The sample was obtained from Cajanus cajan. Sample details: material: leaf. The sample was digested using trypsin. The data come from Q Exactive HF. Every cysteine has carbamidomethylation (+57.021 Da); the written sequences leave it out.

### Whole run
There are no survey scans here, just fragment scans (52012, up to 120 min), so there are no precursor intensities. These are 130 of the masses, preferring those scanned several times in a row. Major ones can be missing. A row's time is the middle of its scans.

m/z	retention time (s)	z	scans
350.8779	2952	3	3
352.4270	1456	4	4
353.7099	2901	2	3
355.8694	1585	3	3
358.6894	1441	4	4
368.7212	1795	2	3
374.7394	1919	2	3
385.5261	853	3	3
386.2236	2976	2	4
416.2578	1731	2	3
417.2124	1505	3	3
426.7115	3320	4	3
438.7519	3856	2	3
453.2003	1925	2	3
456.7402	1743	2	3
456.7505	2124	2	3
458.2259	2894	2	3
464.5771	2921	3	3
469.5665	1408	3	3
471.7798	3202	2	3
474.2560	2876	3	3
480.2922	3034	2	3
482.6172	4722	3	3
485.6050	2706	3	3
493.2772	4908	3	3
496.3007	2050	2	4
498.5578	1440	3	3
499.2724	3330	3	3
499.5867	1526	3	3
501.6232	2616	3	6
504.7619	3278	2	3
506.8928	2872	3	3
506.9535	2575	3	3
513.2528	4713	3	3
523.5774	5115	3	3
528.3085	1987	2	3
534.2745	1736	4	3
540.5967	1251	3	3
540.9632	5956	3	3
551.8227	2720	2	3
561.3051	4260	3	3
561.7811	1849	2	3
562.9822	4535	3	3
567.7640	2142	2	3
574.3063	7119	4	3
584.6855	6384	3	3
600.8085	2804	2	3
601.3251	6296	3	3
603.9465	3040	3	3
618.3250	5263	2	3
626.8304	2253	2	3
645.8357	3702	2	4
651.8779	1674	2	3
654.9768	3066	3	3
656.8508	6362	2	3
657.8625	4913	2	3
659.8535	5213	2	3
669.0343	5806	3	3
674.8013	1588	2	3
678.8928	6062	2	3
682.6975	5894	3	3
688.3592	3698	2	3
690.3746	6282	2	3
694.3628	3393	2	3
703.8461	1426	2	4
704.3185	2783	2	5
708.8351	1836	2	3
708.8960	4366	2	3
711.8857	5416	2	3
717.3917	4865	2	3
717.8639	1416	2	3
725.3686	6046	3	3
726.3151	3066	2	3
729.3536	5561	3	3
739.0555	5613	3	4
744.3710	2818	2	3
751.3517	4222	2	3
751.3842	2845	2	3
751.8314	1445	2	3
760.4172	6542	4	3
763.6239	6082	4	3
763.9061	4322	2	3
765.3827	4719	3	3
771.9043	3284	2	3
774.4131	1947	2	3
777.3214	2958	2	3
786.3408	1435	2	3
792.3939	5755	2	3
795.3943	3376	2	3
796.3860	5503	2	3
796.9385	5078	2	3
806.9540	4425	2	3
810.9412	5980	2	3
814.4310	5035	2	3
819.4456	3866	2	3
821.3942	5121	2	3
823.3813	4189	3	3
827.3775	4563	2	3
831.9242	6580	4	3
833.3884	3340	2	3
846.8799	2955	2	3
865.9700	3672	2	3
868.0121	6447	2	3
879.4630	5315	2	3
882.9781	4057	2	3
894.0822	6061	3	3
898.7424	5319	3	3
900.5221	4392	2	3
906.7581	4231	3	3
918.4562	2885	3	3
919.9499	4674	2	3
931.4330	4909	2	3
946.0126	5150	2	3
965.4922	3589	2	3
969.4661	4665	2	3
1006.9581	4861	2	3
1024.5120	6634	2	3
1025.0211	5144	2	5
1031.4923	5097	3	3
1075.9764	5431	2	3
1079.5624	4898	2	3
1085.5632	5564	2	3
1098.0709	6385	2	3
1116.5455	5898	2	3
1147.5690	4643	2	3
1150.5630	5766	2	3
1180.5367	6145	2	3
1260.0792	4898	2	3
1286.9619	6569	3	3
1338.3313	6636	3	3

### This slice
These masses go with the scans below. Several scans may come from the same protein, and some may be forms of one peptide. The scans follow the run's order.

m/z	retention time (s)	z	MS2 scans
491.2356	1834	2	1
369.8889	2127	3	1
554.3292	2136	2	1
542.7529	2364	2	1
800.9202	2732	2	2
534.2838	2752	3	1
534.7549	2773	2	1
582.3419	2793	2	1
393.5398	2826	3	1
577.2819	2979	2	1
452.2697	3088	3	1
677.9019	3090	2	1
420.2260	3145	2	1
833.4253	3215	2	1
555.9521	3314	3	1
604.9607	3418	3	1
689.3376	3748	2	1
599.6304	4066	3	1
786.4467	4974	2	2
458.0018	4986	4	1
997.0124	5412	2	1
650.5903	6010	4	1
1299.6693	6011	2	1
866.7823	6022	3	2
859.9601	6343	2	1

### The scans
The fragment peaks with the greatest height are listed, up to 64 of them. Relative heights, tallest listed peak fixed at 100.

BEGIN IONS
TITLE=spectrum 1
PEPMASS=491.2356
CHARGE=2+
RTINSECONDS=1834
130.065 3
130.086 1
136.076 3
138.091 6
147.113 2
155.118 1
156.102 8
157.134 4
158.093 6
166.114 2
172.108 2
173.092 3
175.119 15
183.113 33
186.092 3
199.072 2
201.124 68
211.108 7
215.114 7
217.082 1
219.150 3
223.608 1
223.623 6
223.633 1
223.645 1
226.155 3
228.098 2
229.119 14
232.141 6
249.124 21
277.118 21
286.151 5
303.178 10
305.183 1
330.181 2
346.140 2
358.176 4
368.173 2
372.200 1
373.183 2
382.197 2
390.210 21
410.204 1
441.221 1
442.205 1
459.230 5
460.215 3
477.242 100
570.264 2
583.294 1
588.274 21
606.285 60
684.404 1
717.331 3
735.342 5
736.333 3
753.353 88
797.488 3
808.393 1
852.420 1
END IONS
Assignment: EVFESSAGR [0.99]
Explained peaks: 477.242 -> y5, 753.353 -> y7, 201.124 -> a2, 606.285 -> y6, 588.274 -> y6-H2O, 390.210 -> y4, 249.124 -> FE-CO internal, 277.118 -> FE internal, 175.119 -> y1, 229.119 -> b2, 303.178 -> y3, 211.108 -> b2-H2O, 215.114 -> y2-NH3, 158.093 -> y1-NH3, 232.141 -> y2, 286.151 -> y3-NH3, 735.342 -> y7-H2O, 459.230 -> y5-H2O, 358.176 -> b3-H2O, 460.215 -> y5-NH3, 736.333 -> y7-NH3, 373.183 -> y4-NH3, 199.072 -> ES-H2O internal, 368.173 -> y7-H2O 2+, 217.082 -> ES internal, 372.200 -> y4-H2O, 852.420 -> y8

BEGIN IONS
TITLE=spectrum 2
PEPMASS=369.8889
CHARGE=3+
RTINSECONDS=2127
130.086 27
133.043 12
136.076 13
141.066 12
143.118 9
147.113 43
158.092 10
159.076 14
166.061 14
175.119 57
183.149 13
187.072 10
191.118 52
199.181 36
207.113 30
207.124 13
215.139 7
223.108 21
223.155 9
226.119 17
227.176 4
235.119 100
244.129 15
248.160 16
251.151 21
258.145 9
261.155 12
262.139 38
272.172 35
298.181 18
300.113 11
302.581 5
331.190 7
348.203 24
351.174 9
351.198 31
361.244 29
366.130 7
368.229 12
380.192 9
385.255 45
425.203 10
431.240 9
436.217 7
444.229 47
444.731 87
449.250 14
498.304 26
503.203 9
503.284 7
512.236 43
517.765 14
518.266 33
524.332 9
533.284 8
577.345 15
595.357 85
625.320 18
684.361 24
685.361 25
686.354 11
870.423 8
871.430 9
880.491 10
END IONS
Assignment: VKDGIPHLTK [0.99]
Explained peaks: 595.357 -> y5, 147.113 -> y1, 361.244 -> y3, 130.086 -> y1-NH3, 498.304 -> y4, 298.181 -> y5 2+, 248.160 -> y2, 577.345 -> y5-H2O, 880.491 -> y8

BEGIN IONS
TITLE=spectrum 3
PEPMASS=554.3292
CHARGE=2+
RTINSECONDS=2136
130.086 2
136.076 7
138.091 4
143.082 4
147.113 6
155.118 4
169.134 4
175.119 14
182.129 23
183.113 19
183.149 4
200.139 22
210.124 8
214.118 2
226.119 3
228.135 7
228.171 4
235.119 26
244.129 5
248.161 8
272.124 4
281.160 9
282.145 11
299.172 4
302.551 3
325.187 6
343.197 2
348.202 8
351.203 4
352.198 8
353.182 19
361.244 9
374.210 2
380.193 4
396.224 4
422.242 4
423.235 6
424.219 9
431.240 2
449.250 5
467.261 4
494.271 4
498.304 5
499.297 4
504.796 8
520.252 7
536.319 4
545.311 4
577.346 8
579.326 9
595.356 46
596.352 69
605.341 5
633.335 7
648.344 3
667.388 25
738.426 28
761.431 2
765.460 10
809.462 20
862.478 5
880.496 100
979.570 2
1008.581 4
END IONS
The same neutral mass as scan 2, at another charge and at about the same time. The peaks in common include scan 2's y1, y2, y3, y4, y5 and y8.
Assignment: VKDGIPHLTK [0.99]
Explained peaks: 880.496 -> y8, 595.356 -> y5, 765.460 -> y7, 361.244 -> y3, 504.796 -> y9 2+, 352.198 -> HLT internal, 577.346 -> y5-H2O, 248.161 -> y2, 348.202 -> IPH internal, 325.187 -> b3-H2O, 147.113 -> y1, 449.250 -> PHLT internal, 862.478 -> y8-H2O, 498.304 -> y4, 422.242 -> b8-NH3 2+, 228.171 -> b2, 1008.581 -> y9, 130.086 -> y1-NH3, 374.210 -> b7 2+, 343.197 -> b3

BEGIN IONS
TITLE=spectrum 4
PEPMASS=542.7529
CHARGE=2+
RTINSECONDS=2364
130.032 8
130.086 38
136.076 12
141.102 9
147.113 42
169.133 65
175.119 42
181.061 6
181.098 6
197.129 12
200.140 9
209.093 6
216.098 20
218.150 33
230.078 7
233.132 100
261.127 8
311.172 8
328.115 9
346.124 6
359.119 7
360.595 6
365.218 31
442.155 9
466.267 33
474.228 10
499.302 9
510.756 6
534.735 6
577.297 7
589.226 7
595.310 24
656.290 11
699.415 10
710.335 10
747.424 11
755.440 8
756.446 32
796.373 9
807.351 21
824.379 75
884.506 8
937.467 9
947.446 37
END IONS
Assignment: M[Oxidation]LNDETFAK [0.99]
Explained peaks: 233.132 -> a2, 824.379 -> y7, 147.113 -> y1, 130.086 -> y1-NH3, 218.150 -> y2, 466.267 -> y4, 365.218 -> y3, 595.310 -> y5, 807.351 -> y7-NH3, 197.129 -> b2-CH4SO, 656.290 -> b6-CH4SO, 710.335 -> y6, 937.467 -> y8, 328.115 -> DET-H2O internal, 200.140 -> y2-H2O, 311.172 -> b3-CH4SO, 261.127 -> b2, 577.297 -> y5-H2O, 359.119 -> NDE internal, 230.078 -> ND internal, 510.756 -> p-CH4SO 2+, 346.124 -> DET internal

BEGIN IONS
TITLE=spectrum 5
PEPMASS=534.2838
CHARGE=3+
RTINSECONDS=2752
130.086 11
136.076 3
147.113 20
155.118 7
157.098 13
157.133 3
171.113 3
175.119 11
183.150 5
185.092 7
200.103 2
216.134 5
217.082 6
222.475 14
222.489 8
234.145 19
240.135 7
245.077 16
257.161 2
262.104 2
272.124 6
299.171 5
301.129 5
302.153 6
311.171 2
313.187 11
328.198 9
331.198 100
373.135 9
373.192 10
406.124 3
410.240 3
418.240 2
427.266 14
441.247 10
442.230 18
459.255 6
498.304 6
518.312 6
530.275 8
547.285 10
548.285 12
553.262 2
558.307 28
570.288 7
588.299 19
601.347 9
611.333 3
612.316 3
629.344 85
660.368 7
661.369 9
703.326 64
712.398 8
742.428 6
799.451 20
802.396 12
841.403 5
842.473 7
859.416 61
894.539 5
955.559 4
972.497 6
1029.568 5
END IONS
Assignment: KQAVMAIGVDEQPSK [0.99]
Explained peaks: 331.198 -> y3, 629.344 -> b6, 703.326 -> y6, 859.416 -> y8, 558.307 -> b5, 147.113 -> y1, 799.451 -> b8, 234.145 -> y2, 588.299 -> y5, 442.230 -> y4-NH3, 245.077 -> DE internal, 427.266 -> b4, 157.098 -> y3-H2O 2+, 802.396 -> y7, 313.187 -> y3-H2O, 130.086 -> y1-NH3, 441.247 -> y4-H2O, 373.192 -> AVMA internal, 601.347 -> a6, 328.198 -> b3, 373.135 -> DEQ internal, 185.092 -> PS internal, 240.135 -> b2-NH3, 570.288 -> y5-H2O, 217.082 -> DE-CO internal, 742.428 -> b7, 972.497 -> y9, 459.255 -> y4, 302.153 -> AVM internal, 272.124 -> GVD internal, 299.171 -> QAV internal, 216.134 -> y2-H2O, 841.403 -> y8-H2O, 612.316 -> b6-NH3, 611.333 -> b6-H2O, 171.113 -> AV internal, 410.240 -> b4-NH3, 257.161 -> b2, 200.103 -> QA internal, 311.171 -> b3-NH3

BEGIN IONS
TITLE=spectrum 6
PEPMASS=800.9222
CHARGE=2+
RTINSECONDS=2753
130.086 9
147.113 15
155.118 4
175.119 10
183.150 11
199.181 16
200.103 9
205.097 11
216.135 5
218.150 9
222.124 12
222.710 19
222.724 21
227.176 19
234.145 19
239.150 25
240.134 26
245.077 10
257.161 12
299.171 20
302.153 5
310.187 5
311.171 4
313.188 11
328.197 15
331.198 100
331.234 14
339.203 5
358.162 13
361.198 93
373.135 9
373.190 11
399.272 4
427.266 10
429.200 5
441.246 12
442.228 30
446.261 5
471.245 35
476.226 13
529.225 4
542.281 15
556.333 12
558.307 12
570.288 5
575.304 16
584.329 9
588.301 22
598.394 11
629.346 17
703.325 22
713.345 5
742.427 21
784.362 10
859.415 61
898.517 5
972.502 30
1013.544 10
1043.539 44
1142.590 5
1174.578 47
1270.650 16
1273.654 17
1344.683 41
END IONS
The same neutral mass as scan 5, in a different charge state and at about the same time. Recurring here: scan 5's b7, y1, y2, y3, y5, y6, y8 and y9.
Assignment: KQAVMAIGVDEQPSK [0.99]
Explained peaks: 331.198 -> y3, 859.415 -> y8, 1174.578 -> y11, 1043.539 -> y10, 1344.683 -> y13, 442.228 -> y4-NH3, 972.502 -> y9, 240.134 -> b2-NH3, 239.150 -> b2-H2O, 703.325 -> y6, 588.301 -> y5, 742.427 -> b7, 299.171 -> QAV internal, 234.145 -> y2, 1273.654 -> y12, 629.346 -> b6, 1270.650 -> b12, 328.197 -> b3, 147.113 -> y1, 558.307 -> b5, 441.246 -> y4-H2O, 257.161 -> b2, 373.190 -> AVMA internal, 313.188 -> y3-H2O, 427.266 -> b4, 1013.544 -> b10, 245.077 -> DE internal, 130.086 -> y1-NH3, 200.103 -> QA internal, 373.135 -> DEQ internal, 898.517 -> b9, 302.153 -> AVM internal, 570.288 -> y5-H2O, 310.187 -> b3-H2O, 216.135 -> y2-H2O, 1142.590 -> b11, 311.171 -> b3-NH3, 399.272 -> a4

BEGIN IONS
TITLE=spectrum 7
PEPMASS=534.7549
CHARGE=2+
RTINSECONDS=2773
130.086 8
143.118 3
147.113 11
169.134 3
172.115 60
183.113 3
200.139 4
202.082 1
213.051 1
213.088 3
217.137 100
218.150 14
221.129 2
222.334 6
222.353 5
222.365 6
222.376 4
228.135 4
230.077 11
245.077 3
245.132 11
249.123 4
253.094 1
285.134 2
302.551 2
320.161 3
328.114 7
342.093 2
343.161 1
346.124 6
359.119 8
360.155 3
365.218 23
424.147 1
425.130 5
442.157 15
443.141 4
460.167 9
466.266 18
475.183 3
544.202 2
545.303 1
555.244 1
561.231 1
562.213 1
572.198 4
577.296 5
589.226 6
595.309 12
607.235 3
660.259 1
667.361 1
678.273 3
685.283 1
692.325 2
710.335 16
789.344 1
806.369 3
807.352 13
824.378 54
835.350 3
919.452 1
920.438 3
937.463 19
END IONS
Relative to scan 4, this peptide measures about 16.00 Da lighter. Shared peaks include that scan's y1, y2, y3, y4, y5, y6, y7 and y8. Shifted by that mass: scan 4's b2 to 245.132.
Assignment: MLNDETFAK [0.99]
Explained peaks: 217.137 -> a2, 824.378 -> y7, 365.218 -> y3, 937.463 -> y8, 466.266 -> y4, 710.335 -> y6, 218.150 -> y2, 807.352 -> y7-NH3, 595.309 -> y5, 147.113 -> y1, 245.132 -> b2, 230.077 -> ND internal, 460.167 -> NDET internal, 130.086 -> y1-NH3, 359.119 -> NDE internal, 328.114 -> DET-H2O internal, 346.124 -> DET internal, 577.296 -> y5-H2O, 228.135 -> LN internal, 200.139 -> y2-H2O, 249.123 -> TF internal, 245.077 -> DE internal, 320.161 -> TFA internal, 920.438 -> y8-NH3, 806.369 -> y7-H2O, 692.325 -> y6-H2O, 221.129 -> TF-CO internal, 919.452 -> y8-H2O, 343.161 -> LND internal, 202.082 -> ND-CO internal

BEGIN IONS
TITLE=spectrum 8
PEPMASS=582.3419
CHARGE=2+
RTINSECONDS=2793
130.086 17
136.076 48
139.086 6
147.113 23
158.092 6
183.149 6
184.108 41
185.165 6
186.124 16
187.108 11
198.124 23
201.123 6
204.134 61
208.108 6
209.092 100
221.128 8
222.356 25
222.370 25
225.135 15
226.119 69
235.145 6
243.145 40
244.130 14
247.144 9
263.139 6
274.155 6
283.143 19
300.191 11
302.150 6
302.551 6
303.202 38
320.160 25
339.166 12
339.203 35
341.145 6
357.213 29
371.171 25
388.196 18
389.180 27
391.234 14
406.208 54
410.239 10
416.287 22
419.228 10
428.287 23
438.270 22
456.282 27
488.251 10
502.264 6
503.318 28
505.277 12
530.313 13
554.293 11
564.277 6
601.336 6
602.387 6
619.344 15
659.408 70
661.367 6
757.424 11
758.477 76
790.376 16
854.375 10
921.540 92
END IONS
Assignment: NKYVGVSLVGK [0.99]
Explained peaks: 921.540 -> y9, 758.477 -> y8, 659.408 -> y7, 226.119 -> b2-NH3, 204.134 -> y2, 406.208 -> b3, 136.076 -> imm. Y, 243.145 -> b2, 303.202 -> y3, 357.213 -> GVSL internal, 503.318 -> y5, 389.180 -> b3-NH3, 320.160 -> YVG internal, 147.113 -> y1, 416.287 -> y4, 388.196 -> b3-H2O, 130.086 -> y1-NH3, 186.124 -> y2-H2O, 225.135 -> b2-H2O, 244.130 -> GVS internal, 391.234 -> KYV internal, 505.277 -> b4, 300.191 -> VSL internal, 187.108 -> y2-NH3, 488.251 -> b4-NH3, 419.228 -> YVGV internal, 661.367 -> b6, 602.387 -> y6, 235.145 -> YV-CO internal, 201.123 -> SL internal, 263.139 -> YV internal

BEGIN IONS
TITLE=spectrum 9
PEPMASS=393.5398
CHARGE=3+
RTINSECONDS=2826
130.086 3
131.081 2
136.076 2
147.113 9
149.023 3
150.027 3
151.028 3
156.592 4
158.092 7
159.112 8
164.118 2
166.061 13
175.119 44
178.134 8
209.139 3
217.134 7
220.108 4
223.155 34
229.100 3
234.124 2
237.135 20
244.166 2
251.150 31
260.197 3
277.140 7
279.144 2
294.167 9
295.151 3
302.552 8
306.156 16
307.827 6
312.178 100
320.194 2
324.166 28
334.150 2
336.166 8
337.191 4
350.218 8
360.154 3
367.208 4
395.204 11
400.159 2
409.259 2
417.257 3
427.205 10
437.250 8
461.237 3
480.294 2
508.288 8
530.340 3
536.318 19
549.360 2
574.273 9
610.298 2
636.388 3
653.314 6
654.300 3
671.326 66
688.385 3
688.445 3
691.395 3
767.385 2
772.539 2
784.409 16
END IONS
Assignment: ASVHLPFDHR [0.99]
Explained peaks: 312.178 -> y2, 671.326 -> y5, 175.119 -> y1, 223.155 -> HL-CO internal, 251.150 -> HL internal, 324.166 -> SVH internal, 237.135 -> VH internal, 784.409 -> y6, 306.156 -> SVH-H2O internal, 395.204 -> b4, 427.205 -> y3, 574.273 -> y4, 294.167 -> b6-H2O 2+, 437.250 -> SVHL internal, 350.218 -> VHL internal, 336.166 -> y5 2+, 508.288 -> b5, 158.092 -> y1-NH3, 307.827 -> y7 3+, 653.314 -> y5-H2O, 367.208 -> a4, 156.592 -> y2 2+, 654.300 -> y5-NH3, 360.154 -> PFD internal, 295.151 -> y2-NH3, 209.139 -> VH-CO internal, 461.237 -> y7 2+, 131.081 -> a2, 480.294 -> a5, 400.159 -> FDH internal, 767.385 -> y6-NH3

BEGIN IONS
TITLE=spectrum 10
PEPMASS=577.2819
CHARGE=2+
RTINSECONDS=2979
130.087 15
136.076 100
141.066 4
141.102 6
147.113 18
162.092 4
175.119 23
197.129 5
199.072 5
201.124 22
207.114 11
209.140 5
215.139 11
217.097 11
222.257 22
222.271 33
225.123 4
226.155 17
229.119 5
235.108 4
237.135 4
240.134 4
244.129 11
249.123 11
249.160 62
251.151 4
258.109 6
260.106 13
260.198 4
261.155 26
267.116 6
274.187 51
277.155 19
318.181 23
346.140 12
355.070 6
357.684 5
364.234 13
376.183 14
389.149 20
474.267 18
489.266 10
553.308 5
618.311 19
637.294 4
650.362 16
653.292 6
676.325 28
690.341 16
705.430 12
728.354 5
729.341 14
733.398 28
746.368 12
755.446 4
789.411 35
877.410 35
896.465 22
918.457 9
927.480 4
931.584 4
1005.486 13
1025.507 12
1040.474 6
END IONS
Assignment: LYMQEIDNK [0.99]
Explained peaks: 136.076 -> imm. Y, 249.160 -> a2, 877.410 -> y7, 261.155 -> y2, 389.149 -> MQE internal, 277.155 -> b2, 618.311 -> y5, 147.113 -> y1, 130.087 -> y1-NH3, 376.183 -> y3, 729.341 -> y6-NH3, 746.368 -> y6, 244.129 -> y2-NH3, 489.266 -> y4, 1040.474 -> y8, 728.354 -> y6-H2O

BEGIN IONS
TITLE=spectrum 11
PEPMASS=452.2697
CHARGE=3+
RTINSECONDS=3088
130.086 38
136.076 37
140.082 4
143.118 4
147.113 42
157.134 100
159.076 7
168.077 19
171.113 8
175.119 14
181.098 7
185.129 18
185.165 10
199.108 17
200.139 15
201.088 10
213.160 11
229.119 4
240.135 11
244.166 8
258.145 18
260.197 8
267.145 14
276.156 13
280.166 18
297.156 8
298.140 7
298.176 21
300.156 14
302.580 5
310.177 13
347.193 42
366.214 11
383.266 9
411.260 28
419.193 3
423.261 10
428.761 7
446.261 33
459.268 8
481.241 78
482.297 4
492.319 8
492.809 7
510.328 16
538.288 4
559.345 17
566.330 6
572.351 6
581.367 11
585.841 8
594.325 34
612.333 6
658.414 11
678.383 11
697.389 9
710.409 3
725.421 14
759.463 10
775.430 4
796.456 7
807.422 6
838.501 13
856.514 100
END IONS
Assignment: ALDAKPTVLVAEK [0.99]
Explained peaks: 856.514 -> y8, 157.134 -> a2, 347.193 -> y3, 147.113 -> y1, 130.086 -> y1-NH3, 446.261 -> y4, 411.260 -> PTVL internal, 298.176 -> PTV internal, 258.145 -> y2-H2O, 280.166 -> PTV-H2O internal, 185.129 -> b2, 199.108 -> PT internal, 559.345 -> y5, 510.328 -> PTVLV internal, 200.139 -> AK internal, 300.156 -> b3, 276.156 -> y2, 838.501 -> y8-H2O, 658.414 -> y6, 213.160 -> VL internal, 581.367 -> PTVLVA internal, 759.463 -> y7, 201.088 -> AE internal, 185.165 -> VL-CO internal, 383.266 -> VLVA internal, 697.389 -> b7, 585.841 -> y11 2+, 171.113 -> VA internal, 181.098 -> PT-H2O internal, 492.809 -> y9 2+, 428.761 -> y8 2+, 796.456 -> b8, 229.119 -> LD internal, 143.118 -> VA-CO internal

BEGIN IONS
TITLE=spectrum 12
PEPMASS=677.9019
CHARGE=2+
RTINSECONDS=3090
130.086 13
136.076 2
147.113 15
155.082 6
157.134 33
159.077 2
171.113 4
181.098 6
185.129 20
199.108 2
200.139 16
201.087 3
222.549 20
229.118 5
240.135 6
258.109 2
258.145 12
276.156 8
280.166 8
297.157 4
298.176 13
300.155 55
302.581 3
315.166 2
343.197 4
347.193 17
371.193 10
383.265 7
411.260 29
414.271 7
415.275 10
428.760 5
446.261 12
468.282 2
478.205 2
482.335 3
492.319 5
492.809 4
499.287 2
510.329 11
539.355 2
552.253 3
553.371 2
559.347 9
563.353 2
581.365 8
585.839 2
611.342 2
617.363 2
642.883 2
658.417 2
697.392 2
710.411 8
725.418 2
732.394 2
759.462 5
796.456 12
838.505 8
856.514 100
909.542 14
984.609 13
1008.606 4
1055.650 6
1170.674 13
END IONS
The same neutral mass as scan 11, at another charge and at about the same time. Recurring here: scan 11's y4, y5, y6, y7, y8, y8 2+, y9 2+ and y11 2+.
Assignment: ALDAKPTVLVAEK [0.99]
Explained peaks: 856.514 -> y8, 300.155 -> b3, 157.134 -> a2, 411.260 -> PTVL internal, 185.129 -> b2, 347.193 -> y3, 200.139 -> AK internal, 147.113 -> y1, 909.542 -> b9, 984.609 -> y9, 1170.674 -> y11, 298.176 -> PTV internal, 130.086 -> y1-NH3, 796.456 -> b8, 258.145 -> y2-H2O, 446.261 -> y4, 510.329 -> PTVLV internal, 371.193 -> b4, 559.347 -> y5, 276.156 -> y2, 581.365 -> PTVLVA internal, 838.505 -> y8-H2O, 280.166 -> PTV-H2O internal, 383.265 -> VLVA internal, 1055.650 -> y10, 181.098 -> PT-H2O internal, 759.462 -> y7, 428.760 -> y8 2+, 229.118 -> LD internal, 492.809 -> y9 2+, 171.113 -> VA internal, 1008.606 -> b10, 343.197 -> a4, 201.087 -> AE internal, 199.108 -> PT internal, 658.417 -> y6, 315.166 -> DAK internal, 499.287 -> b5, 697.392 -> b7, 585.839 -> y11 2+

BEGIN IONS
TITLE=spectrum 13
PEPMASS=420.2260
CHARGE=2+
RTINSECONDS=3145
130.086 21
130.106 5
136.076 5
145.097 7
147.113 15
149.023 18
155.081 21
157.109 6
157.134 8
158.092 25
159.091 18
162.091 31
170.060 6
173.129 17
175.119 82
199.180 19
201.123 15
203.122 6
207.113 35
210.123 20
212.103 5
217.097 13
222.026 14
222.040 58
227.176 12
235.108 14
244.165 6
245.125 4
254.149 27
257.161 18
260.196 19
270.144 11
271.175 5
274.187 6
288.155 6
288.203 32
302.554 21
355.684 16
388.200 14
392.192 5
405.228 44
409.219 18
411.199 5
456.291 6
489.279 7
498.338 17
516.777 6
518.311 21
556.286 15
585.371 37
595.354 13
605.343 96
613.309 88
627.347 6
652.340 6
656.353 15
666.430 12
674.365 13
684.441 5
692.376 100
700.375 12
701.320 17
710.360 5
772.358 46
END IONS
Assignment: FSSIMVR [0.99]
Explained peaks: 692.376 -> y6, 605.343 -> y5, 175.119 -> y1, 405.228 -> y3, 207.113 -> a2, 158.092 -> y1-NH3, 518.311 -> y4, 257.161 -> y2-NH3, 388.200 -> y3-NH3, 235.108 -> b2, 217.097 -> b2-H2O, 674.365 -> y6-H2O, 270.144 -> SSI-H2O internal, 274.187 -> y2, 288.155 -> SSI internal, 157.109 -> y1-H2O

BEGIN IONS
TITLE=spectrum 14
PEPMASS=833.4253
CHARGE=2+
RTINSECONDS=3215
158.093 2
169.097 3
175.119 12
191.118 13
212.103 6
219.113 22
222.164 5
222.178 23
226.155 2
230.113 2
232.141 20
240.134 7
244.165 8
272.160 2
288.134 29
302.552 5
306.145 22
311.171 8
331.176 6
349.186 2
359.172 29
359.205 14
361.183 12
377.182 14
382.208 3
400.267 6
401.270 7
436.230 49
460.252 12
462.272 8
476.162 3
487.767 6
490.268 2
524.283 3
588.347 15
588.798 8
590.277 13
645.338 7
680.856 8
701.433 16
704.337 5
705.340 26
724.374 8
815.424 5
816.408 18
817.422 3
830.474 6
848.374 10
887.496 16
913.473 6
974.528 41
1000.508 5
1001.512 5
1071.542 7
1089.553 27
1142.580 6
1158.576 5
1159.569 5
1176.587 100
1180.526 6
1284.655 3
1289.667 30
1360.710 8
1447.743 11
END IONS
Assignment: FASAISDSGEIKVEGR [0.99]
Explained peaks: 1176.587 -> y11, 974.528 -> y9, 1289.667 -> y12, 288.134 -> b3-H2O, 359.172 -> b4-H2O, 1089.553 -> y10, 306.145 -> b3, 219.113 -> b2, 232.141 -> y2, 887.496 -> y8, 701.433 -> y6, 588.347 -> y5, 377.182 -> b4, 191.118 -> a2, 460.252 -> y4, 361.183 -> y3, 175.119 -> y1, 1447.743 -> y14, 588.798 -> y11 2+, 724.374 -> y14 2+, 462.272 -> a5, 1360.710 -> y13, 680.856 -> y13 2+, 1071.542 -> y10-H2O, 645.338 -> y12 2+, 830.474 -> y7, 212.103 -> ASA-H2O internal, 487.767 -> y9 2+, 1159.569 -> y11-NH3, 1158.576 -> y11-H2O, 272.160 -> SAI internal, 230.113 -> ASA internal, 490.268 -> b5, 158.093 -> y1-NH3, 349.186 -> a4

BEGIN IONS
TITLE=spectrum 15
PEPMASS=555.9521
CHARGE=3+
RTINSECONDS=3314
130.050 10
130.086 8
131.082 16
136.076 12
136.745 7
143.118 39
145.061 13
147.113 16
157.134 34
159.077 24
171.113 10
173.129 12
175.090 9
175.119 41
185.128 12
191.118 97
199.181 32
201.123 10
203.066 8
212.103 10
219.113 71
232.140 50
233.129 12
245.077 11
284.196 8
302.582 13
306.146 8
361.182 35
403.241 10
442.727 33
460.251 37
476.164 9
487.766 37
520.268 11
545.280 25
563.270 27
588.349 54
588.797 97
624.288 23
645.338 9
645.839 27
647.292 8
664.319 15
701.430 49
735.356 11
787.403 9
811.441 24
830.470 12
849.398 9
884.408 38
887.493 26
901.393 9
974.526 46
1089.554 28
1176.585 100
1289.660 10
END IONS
Same neutral mass as scan 14, in a different charge state, but 2 min later. Shared peaks include that scan's y8, y9, y9 2+, y10, y11, y11 2+, y12 and y12 2+.
Assignment: FASAISDSGEIKVEGR [0.99]
Explained peaks: 1176.585 -> y11, 191.118 -> a2, 588.797 -> y11 2+, 219.113 -> b2, 588.349 -> y5, 232.140 -> y2, 701.430 -> y6, 974.526 -> y9, 175.119 -> y1, 487.766 -> y9 2+, 460.251 -> y4, 361.182 -> y3, 157.134 -> AI-CO internal, 1089.554 -> y10, 887.493 -> y8, 545.280 -> y10 2+, 159.077 -> AS internal, 131.082 -> AS-CO internal, 145.061 -> SG internal, 830.470 -> y7, 173.129 -> IS-CO internal, 185.128 -> AI internal, 201.123 -> IS internal, 1289.660 -> y12, 645.338 -> y12 2+, 203.066 -> SD internal, 306.146 -> b3

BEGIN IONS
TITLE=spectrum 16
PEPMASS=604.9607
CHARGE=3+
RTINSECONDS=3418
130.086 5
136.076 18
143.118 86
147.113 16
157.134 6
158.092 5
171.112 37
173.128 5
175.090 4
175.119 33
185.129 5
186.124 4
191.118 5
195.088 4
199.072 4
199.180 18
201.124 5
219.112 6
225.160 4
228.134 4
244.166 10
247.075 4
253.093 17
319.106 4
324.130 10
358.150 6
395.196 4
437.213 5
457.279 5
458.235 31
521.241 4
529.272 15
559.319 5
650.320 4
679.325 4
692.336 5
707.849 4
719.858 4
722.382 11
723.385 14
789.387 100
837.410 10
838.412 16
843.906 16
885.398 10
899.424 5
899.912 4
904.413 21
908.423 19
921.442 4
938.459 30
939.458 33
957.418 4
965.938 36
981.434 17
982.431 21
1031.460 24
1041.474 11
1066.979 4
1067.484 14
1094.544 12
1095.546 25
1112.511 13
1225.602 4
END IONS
Assignment: GLGM[Oxidation]NVIAHDPYAPADR [0.99]
Explained peaks: 789.387 -> y7, 143.118 -> a2, 171.112 -> b2, 175.119 -> y1, 458.235 -> y4, 904.413 -> y8, 136.076 -> imm. Y, 253.093 -> HD internal, 529.272 -> y5, 1112.511 -> y10, 1041.474 -> y9, 324.130 -> AHD internal, 157.134 -> IA-CO internal, 692.336 -> y6, 437.213 -> IAHD internal, 185.129 -> IA internal, 158.092 -> y1-NH3, 719.858 -> y13 2+, 1225.602 -> y11, 319.106 -> GM[Oxidation]N internal, 228.134 -> b3, 395.196 -> y7 2+, 521.241 -> y9 2+

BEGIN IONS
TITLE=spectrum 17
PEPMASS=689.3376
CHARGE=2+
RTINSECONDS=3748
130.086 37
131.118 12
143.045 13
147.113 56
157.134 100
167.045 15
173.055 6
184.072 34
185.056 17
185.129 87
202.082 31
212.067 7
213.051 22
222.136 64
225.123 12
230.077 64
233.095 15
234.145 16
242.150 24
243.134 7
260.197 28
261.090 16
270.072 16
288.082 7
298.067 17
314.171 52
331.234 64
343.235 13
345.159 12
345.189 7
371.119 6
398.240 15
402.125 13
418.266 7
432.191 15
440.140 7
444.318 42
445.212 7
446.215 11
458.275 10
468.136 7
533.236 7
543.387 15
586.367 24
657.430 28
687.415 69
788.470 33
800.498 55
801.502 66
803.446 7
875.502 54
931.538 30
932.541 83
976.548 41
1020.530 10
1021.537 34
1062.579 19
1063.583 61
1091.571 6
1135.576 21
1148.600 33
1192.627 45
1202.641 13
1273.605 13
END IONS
Assignment: NDGDTSMNVIAIK [0.99]
Explained peaks: 230.077 -> b2, 331.234 -> y3, 147.113 -> y1, 875.502 -> y8, 444.318 -> y4, 976.548 -> y9, 130.086 -> y1-NH3, 788.470 -> y7, 1148.600 -> y11, 202.082 -> a2, 657.430 -> y6, 260.197 -> y2, 213.051 -> b2-NH3, 270.072 -> b3-NH3, 432.191 -> SMNV internal, 543.387 -> y5, 398.240 -> NVIA internal, 402.125 -> b4, 345.159 -> MNV internal, 212.067 -> b2-H2O, 288.082 -> DGD internal, 1091.571 -> y10
Likely interfering peptide: ALEMMLTSRPVK/2 at m/z 688.37, with 185.129 -> b2, 314.171 -> b3, 343.235 -> y3, 445.212 -> b4, 586.367 -> y5, 687.415 -> y6, 800.498 -> y7, 931.538 -> y8, 1062.579 -> y9

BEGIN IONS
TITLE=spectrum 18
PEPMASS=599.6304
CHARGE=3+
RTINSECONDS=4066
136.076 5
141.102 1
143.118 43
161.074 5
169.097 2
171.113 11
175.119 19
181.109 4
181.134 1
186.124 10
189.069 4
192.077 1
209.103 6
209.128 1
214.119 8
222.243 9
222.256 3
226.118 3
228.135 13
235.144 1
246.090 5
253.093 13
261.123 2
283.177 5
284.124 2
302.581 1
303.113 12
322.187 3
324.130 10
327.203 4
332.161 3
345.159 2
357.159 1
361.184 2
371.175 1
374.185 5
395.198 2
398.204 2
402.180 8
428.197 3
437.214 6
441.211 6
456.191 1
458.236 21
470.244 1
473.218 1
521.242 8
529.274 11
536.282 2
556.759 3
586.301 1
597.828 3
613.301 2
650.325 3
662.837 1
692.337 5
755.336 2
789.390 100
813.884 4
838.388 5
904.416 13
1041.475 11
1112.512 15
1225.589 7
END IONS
Relative to scan 16, this peptide measures about 15.99 Da lighter. Shared peaks include scan 16's y6, y7, y7 2+, y8, y9, y9 2+, y10 and y11.
Assignment: GLGMNVIAHDPYAPADR [0.99]
Explained peaks: 789.390 -> y7, 143.118 -> a2, 458.236 -> y4, 175.119 -> y1, 1112.512 -> y10, 904.416 -> y8, 253.093 -> HD internal, 228.135 -> b3, 303.113 -> GMN internal, 171.113 -> b2, 1041.475 -> y9, 529.274 -> y5, 324.130 -> AHD internal, 186.124 -> NV-CO internal, 402.180 -> GMNV internal, 214.119 -> NV internal, 521.242 -> y9 2+, 1225.589 -> y11, 437.214 -> IAHD internal, 441.211 -> y4-NH3, 209.103 -> AH internal, 136.076 -> imm. Y, 692.337 -> y6, 161.074 -> GM-CO internal, 246.090 -> MN internal, 189.069 -> GM internal, 327.203 -> NVI internal, 813.884 -> y15 2+, 181.109 -> AH-CO internal, 556.759 -> y10 2+, 322.187 -> IAH internal, 332.161 -> PYA internal, 613.301 -> y11 2+, 169.097 -> AP internal, 395.198 -> y7 2+, 284.124 -> PAD internal, 261.123 -> PY internal, 345.159 -> MNV internal, 361.184 -> y3, 473.218 -> b5, 662.837 -> y12 2+, 141.102 -> AP-CO internal, 456.191 -> b5-NH3

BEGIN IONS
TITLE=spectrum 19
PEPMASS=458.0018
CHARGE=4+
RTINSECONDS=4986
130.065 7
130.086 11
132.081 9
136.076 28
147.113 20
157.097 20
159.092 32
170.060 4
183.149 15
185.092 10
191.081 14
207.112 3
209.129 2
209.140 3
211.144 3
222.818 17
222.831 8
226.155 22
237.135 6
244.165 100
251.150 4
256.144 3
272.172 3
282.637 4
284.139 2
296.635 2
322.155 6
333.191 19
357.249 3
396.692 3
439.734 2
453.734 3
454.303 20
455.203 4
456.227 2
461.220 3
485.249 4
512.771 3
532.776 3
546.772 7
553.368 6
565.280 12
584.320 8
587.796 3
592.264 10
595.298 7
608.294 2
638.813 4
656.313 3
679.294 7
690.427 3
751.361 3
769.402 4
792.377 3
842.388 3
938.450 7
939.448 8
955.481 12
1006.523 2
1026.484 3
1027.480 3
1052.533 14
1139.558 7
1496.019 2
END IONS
Assignment: SPWGNHISFLHVPIPK [0.99]
Explained peaks: 244.165 -> y2, 159.092 -> imm. W, 226.155 -> y2-H2O, 147.113 -> y1, 454.303 -> y4, 157.097 -> a2, 183.149 -> PI-CO internal, 130.086 -> y1-NH3, 592.264 -> PWGNH internal, 185.092 -> b2, 1139.558 -> b10, 679.294 -> b6, 237.135 -> HV internal, 553.368 -> y5, 455.203 -> PWGN internal, 638.813 -> b11 2+, 485.249 -> HISF internal, 251.150 -> HI internal, 209.140 -> HV-CO internal, 690.427 -> y6, 792.377 -> b7, 357.249 -> y3, 1027.480 -> b9 isotope, 211.144 -> PI internal, 396.692 -> b7 2+, 256.144 -> PW-CO internal, 1026.484 -> b9, 284.139 -> PW internal

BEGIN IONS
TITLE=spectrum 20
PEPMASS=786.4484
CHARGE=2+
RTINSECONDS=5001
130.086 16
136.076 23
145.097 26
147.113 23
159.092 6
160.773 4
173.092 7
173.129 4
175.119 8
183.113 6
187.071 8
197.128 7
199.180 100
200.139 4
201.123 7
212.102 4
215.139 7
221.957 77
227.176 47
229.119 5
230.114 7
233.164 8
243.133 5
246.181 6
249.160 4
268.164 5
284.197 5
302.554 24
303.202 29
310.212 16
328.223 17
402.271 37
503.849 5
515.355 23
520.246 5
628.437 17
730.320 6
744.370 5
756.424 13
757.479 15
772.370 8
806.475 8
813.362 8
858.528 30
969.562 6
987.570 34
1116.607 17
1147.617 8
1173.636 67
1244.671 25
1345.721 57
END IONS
Assignment: LITAGEETELLVGVK [0.99]
Explained peaks: 199.180 -> a2, 1173.636 -> y11, 1345.721 -> y13, 227.176 -> b2, 402.271 -> y4, 987.570 -> y9, 858.528 -> y8, 303.202 -> y3, 145.097 -> TA-CO internal, 1244.671 -> y12, 147.113 -> y1, 515.355 -> y5, 628.437 -> y6, 328.223 -> b3, 1116.607 -> y10, 310.212 -> b3-H2O, 130.086 -> y1-NH3, 757.479 -> y7, 187.071 -> GE internal, 230.114 -> TAG internal, 215.139 -> IT internal, 173.092 -> TA internal, 197.128 -> IT-H2O internal, 969.562 -> y9-H2O, 246.181 -> y2, 243.133 -> EL internal, 212.102 -> TAG-H2O internal

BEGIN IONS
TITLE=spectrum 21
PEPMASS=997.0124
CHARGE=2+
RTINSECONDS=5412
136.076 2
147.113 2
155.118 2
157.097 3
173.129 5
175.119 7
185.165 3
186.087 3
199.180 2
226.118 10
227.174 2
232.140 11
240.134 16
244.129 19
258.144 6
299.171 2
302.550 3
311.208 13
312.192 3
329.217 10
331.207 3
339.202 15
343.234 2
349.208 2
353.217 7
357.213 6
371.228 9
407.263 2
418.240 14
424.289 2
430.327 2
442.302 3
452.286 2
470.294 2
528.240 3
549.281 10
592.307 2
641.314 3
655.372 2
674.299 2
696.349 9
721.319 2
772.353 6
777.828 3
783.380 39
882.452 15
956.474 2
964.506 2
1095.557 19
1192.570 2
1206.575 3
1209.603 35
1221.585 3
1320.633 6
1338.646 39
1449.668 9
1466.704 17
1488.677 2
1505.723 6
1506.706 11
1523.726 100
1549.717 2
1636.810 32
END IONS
Assignment: VGSILGQENVNVSFMSVGR [0.99]
Explained peaks: 1523.726 -> y14, 783.380 -> y7, 1338.646 -> y12, 1209.603 -> y11, 1636.810 -> y15, 1095.557 -> y10, 244.129 -> b3, 1466.704 -> y13, 240.134 -> GSI-H2O internal, 339.202 -> b4-H2O, 882.452 -> y8, 418.240 -> y4, 1506.706 -> y14-NH3, 232.140 -> y2, 226.118 -> b3-H2O, 329.217 -> a4, 549.281 -> y5, 696.349 -> y6, 371.228 -> GSIL internal, 1449.668 -> y13-NH3, 175.119 -> y1, 258.144 -> GSI internal, 1505.723 -> y14-H2O, 1320.633 -> y12-H2O, 357.213 -> b4, 186.087 -> GQ internal, 331.207 -> y3, 442.302 -> a5, 157.097 -> b2, 299.171 -> LGQ internal, 452.286 -> b5-H2O, 655.372 -> b7, 1192.570 -> y11-NH3, 199.180 -> IL-CO internal, 470.294 -> b5, 227.174 -> IL internal

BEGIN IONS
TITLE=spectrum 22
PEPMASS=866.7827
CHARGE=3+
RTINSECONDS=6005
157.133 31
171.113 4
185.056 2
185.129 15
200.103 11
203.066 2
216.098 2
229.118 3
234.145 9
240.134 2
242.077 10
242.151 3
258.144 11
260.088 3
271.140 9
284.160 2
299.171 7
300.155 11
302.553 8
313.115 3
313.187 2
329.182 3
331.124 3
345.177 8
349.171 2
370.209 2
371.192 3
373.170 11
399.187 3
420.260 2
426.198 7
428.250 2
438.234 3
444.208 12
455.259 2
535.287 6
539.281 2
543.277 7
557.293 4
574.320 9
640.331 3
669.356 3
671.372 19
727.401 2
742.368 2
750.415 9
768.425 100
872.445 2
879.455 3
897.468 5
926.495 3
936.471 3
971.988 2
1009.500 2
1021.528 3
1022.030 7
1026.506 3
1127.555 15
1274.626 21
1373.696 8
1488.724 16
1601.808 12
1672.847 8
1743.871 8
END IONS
Assignment: ALDSGIVAQAALDVFTEEPPPKDSK [0.99]
Explained peaks: 768.425 -> y7, 157.133 -> a2, 1274.626 -> y11, 671.372 -> y6, 1488.724 -> y13, 185.129 -> b2, 1127.555 -> y10, 1601.808 -> y14, 444.208 -> b5, 300.155 -> b3, 200.103 -> AQ internal, 258.144 -> SGI internal, 373.170 -> LDSG internal, 242.077 -> DSG-H2O internal, 271.140 -> AQA internal, 234.145 -> y2, 574.320 -> y5, 750.415 -> y7-H2O, 1672.847 -> y15, 1743.871 -> y16, 1373.696 -> y12, 299.171 -> VAQ internal, 426.198 -> b5-H2O, 535.287 -> PPPKD internal, 897.468 -> y8, 171.113 -> GI internal, 557.293 -> b6, 1026.506 -> y9, 260.088 -> DSG internal, 879.455 -> y8-H2O, 371.192 -> AALD internal, 936.471 -> y17 2+, 229.118 -> LD internal, 438.234 -> PPKD internal, 926.495 -> b10, 1021.528 -> y19 2+, 240.134 -> SGI-H2O internal, 185.056 -> DS-H2O internal, 971.988 -> y18 2+, 420.260 -> PPPK internal, 370.209 -> VAQA internal, 539.281 -> b6-H2O, 872.445 -> y16 2+, 727.401 -> b8, 349.171 -> y3, 203.066 -> DS internal

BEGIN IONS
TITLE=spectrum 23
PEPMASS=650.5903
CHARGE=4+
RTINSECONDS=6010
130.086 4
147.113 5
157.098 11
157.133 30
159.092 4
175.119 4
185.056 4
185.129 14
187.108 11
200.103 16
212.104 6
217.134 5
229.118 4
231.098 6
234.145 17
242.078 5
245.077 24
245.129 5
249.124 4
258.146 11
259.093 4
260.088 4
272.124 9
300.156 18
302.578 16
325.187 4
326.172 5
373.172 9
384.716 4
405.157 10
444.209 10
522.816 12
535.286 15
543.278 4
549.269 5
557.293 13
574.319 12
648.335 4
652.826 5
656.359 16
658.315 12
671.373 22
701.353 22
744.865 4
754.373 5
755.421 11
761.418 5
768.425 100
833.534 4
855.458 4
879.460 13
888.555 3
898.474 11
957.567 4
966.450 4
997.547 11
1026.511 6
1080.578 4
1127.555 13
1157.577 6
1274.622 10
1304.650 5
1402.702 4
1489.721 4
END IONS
Assignment: ALDSGIVAQAALDVFTEEPPPKDSK isolated at M+1 [0.99]
Explained peaks: 768.425 -> y7, 157.133 -> a2, 671.373 -> y6, 300.156 -> b3, 234.145 -> y2, 656.359 -> b7, 200.103 -> AQ internal, 535.286 -> PPPKD internal, 185.129 -> b2, 879.460 -> y8-H2O, 1127.555 -> y10, 557.293 -> b6, 574.319 -> y5, 258.146 -> SGI internal, 444.209 -> b5, 1274.622 -> y11, 373.172 -> LDSG internal, 231.098 -> TE internal, 1026.511 -> y9, 147.113 -> y1, 242.078 -> DSG-H2O internal, 130.086 -> y1-NH3, 259.093 -> EE internal, 229.118 -> LD internal, 855.458 -> b9, 249.124 -> FT internal, 648.335 -> y18 3+, 260.088 -> DSG internal, 384.716 -> y7 2+, 744.865 -> y13 2+

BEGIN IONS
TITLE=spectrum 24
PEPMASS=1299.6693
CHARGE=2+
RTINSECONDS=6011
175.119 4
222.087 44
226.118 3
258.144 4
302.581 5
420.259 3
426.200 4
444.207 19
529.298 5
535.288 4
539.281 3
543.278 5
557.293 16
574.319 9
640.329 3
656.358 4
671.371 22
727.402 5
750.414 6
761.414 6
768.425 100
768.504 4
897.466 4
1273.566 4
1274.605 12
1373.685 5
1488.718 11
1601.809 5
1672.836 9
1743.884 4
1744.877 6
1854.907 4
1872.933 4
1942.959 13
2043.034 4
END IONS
Same neutral mass as scan 22, in a different charge state and at about the same time. Shared peaks include scan 22's y7, y8, y11, y12, y13, y14, y15 and y16.
Assignment: ALDSGIVAQAALDVFTEEPPPKDSK [0.99]
Explained peaks: 768.425 -> y7, 671.371 -> y6, 444.207 -> b5, 557.293 -> b6, 1942.959 -> y18, 1274.605 -> y11, 1488.718 -> y13, 574.319 -> y5, 1672.836 -> y15, 750.414 -> y7-H2O, 1744.877 -> y16 isotope, 529.298 -> a6, 1601.809 -> y14, 727.402 -> b8, 1373.685 -> y12, 535.288 -> PPPKD internal, 897.466 -> y8, 1743.884 -> y16, 258.144 -> SGI internal, 656.358 -> b7, 426.200 -> b5-H2O, 1854.907 -> y17-NH3, 420.259 -> PPPK internal, 539.281 -> b6-H2O

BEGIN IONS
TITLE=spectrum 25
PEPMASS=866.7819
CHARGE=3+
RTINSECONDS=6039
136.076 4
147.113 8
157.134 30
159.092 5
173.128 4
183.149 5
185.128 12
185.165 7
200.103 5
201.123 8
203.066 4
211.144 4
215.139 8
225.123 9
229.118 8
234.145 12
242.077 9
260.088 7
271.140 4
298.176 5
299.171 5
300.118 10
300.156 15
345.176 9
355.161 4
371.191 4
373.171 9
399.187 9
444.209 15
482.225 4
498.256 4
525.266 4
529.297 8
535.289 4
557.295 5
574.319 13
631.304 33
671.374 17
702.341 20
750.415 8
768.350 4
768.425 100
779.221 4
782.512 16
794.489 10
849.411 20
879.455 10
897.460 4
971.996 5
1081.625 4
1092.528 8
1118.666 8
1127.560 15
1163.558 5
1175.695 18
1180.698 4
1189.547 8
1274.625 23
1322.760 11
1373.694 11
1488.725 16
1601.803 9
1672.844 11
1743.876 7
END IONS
The same neutral mass as scan 24, at another charge and at about the same time. The peaks in common include that scan's y7, y8, y11, y12, y13, y14, y15 and y16.
Assignment: ALDSGIVAQAALDVFTEEPPPKDSK [0.99]
Explained peaks: 768.425 -> y7, 157.134 -> a2, 1274.625 -> y11, 671.374 -> y6, 1488.725 -> y13, 300.156 -> b3, 1127.560 -> y10, 444.209 -> b5, 574.319 -> y5, 234.145 -> y2, 185.128 -> b2, 1373.694 -> y12, 1672.844 -> y15, 879.455 -> y8-H2O, 373.171 -> LDSG internal, 1601.803 -> y14, 242.077 -> DSG-H2O internal, 147.113 -> y1, 750.415 -> y7-H2O, 229.118 -> LD internal, 529.297 -> a6, 201.123 -> LD-CO internal, 260.088 -> DSG internal, 1743.876 -> y16, 299.171 -> VAQ internal, 557.295 -> b6, 200.103 -> AQ internal, 971.996 -> y18 2+, 371.191 -> AALD internal, 535.289 -> PPPKD internal, 271.140 -> AQA internal, 203.066 -> DS internal, 525.266 -> PPKDS internal, 897.460 -> y8

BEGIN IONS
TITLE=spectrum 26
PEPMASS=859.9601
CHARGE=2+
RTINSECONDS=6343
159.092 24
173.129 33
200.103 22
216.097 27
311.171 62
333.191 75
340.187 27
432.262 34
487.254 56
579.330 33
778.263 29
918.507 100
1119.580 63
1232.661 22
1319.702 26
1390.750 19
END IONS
Assignment: LSQASLSNPLEFVWK [0.99]
Explained peaks: 918.507 -> y7, 333.191 -> y2, 1119.580 -> y9, 311.171 -> b3-H2O, 487.254 -> b5, 432.262 -> y3, 173.129 -> a2, 579.330 -> y4, 340.187 -> PLE internal, 216.097 -> SQ internal, 1319.702 -> y11, 159.092 -> imm. W, 1232.661 -> y10, 200.103 -> QA internal, 1390.750 -> y12

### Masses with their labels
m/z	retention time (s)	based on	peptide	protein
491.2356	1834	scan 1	EVFESSAGR	D-3-phosphoglycerate dehydrogenase (A0A151U7Q0)
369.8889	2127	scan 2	VKDGIPHLTK	D-3-phosphoglycerate dehydrogenase (A0A151U7Q0)
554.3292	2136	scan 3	VKDGIPHLTK	D-3-phosphoglycerate dehydrogenase (A0A151U7Q0)
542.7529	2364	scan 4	M[Oxidation]LNDETFAK	D-3-phosphoglycerate dehydrogenase (A0A151U7Q0)
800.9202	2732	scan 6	KQAVMAIGVDEQPSK	D-3-phosphoglycerate dehydrogenase (A0A151U7Q0)
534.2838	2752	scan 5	KQAVMAIGVDEQPSK	D-3-phosphoglycerate dehydrogenase (A0A151U7Q0)
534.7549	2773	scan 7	MLNDETFAK	D-3-phosphoglycerate dehydrogenase (A0A151U7Q0)
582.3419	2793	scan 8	NKYVGVSLVGK	D-3-phosphoglycerate dehydrogenase (A0A151U7Q0)
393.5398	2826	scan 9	ASVHLPFDHR	Translocon-associated protein subunit alpha (A0A151RAV7)
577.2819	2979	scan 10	LYMQEIDNK	O-acyltransferase WSD1 (A0A151RPS7)
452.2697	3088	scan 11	ALDAKPTVLVAEK	D-3-phosphoglycerate dehydrogenase (A0A151U7Q0)
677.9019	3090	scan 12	ALDAKPTVLVAEK	D-3-phosphoglycerate dehydrogenase (A0A151U7Q0)
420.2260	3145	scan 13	FSSIMVR	O-acyltransferase WSD1 (A0A151RPS7)
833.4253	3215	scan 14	FASAISDSGEIKVEGR	D-3-phosphoglycerate dehydrogenase (A0A151U7Q0)
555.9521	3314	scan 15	FASAISDSGEIKVEGR	D-3-phosphoglycerate dehydrogenase (A0A151U7Q0)
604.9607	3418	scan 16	GLGM[Oxidation]NVIAHDPYAPADR	D-3-phosphoglycerate dehydrogenase (A0A151U7Q0)
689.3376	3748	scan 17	NDGDTSMNVIAIK	Translocon-associated protein subunit alpha (A0A151RAV7)
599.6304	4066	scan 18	GLGMNVIAHDPYAPADR	D-3-phosphoglycerate dehydrogenase (A0A151U7Q0)
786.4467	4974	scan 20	LITAGEETELLVGVK	Translocon-associated protein subunit alpha (A0A151RAV7)
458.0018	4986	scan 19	SPWGNHISFLHVPIPK	O-acyltransferase WSD1 (A0A151RPS7)
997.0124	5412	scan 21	VGSILGQENVNVSFMSVGR	D-3-phosphoglycerate dehydrogenase (A0A151U7Q0)
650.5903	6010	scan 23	ALDSGIVAQAALDVFTEEPPPKDSK isolated at M+1	D-3-phosphoglycerate dehydrogenase (A0A151U7Q0)
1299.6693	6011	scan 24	ALDSGIVAQAALDVFTEEPPPKDSK	D-3-phosphoglycerate dehydrogenase (A0A151U7Q0)
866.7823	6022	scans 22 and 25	ALDSGIVAQAALDVFTEEPPPKDSK	D-3-phosphoglycerate dehydrogenase (A0A151U7Q0)
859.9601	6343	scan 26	LSQASLSNPLEFVWK	O-acyltransferase WSD1 (A0A151RPS7)

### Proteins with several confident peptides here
- Scans 1, 2, 3, 4, 5, 6, 7, 8, 11, 12, 14, 15, 16, 18, 21, 22, 23, 24 and 25: 10 peptides of D-3-phosphoglycerate dehydrogenase (KK1_008047, A0A151U7Q0). These scans cover residues 46-58, 105-113, 180-190, 210-226, 260-268, 292-316, 481-506, 535-553 and 558-572 of its 592 residues.
- Scans 9, 17 and 20: 3 peptides of Translocon-associated protein subunit alpha (KK1_039026, A0A151RAV7). These scans cover residues 67-104 of its 247 residues.
- Scans 10, 13, 19 and 26: 4 peptides of O-acyltransferase WSD1 (KK1_033942, A0A151RPS7). These scans cover residues 57-63, 271-279 and 312-342 of its 472 residues.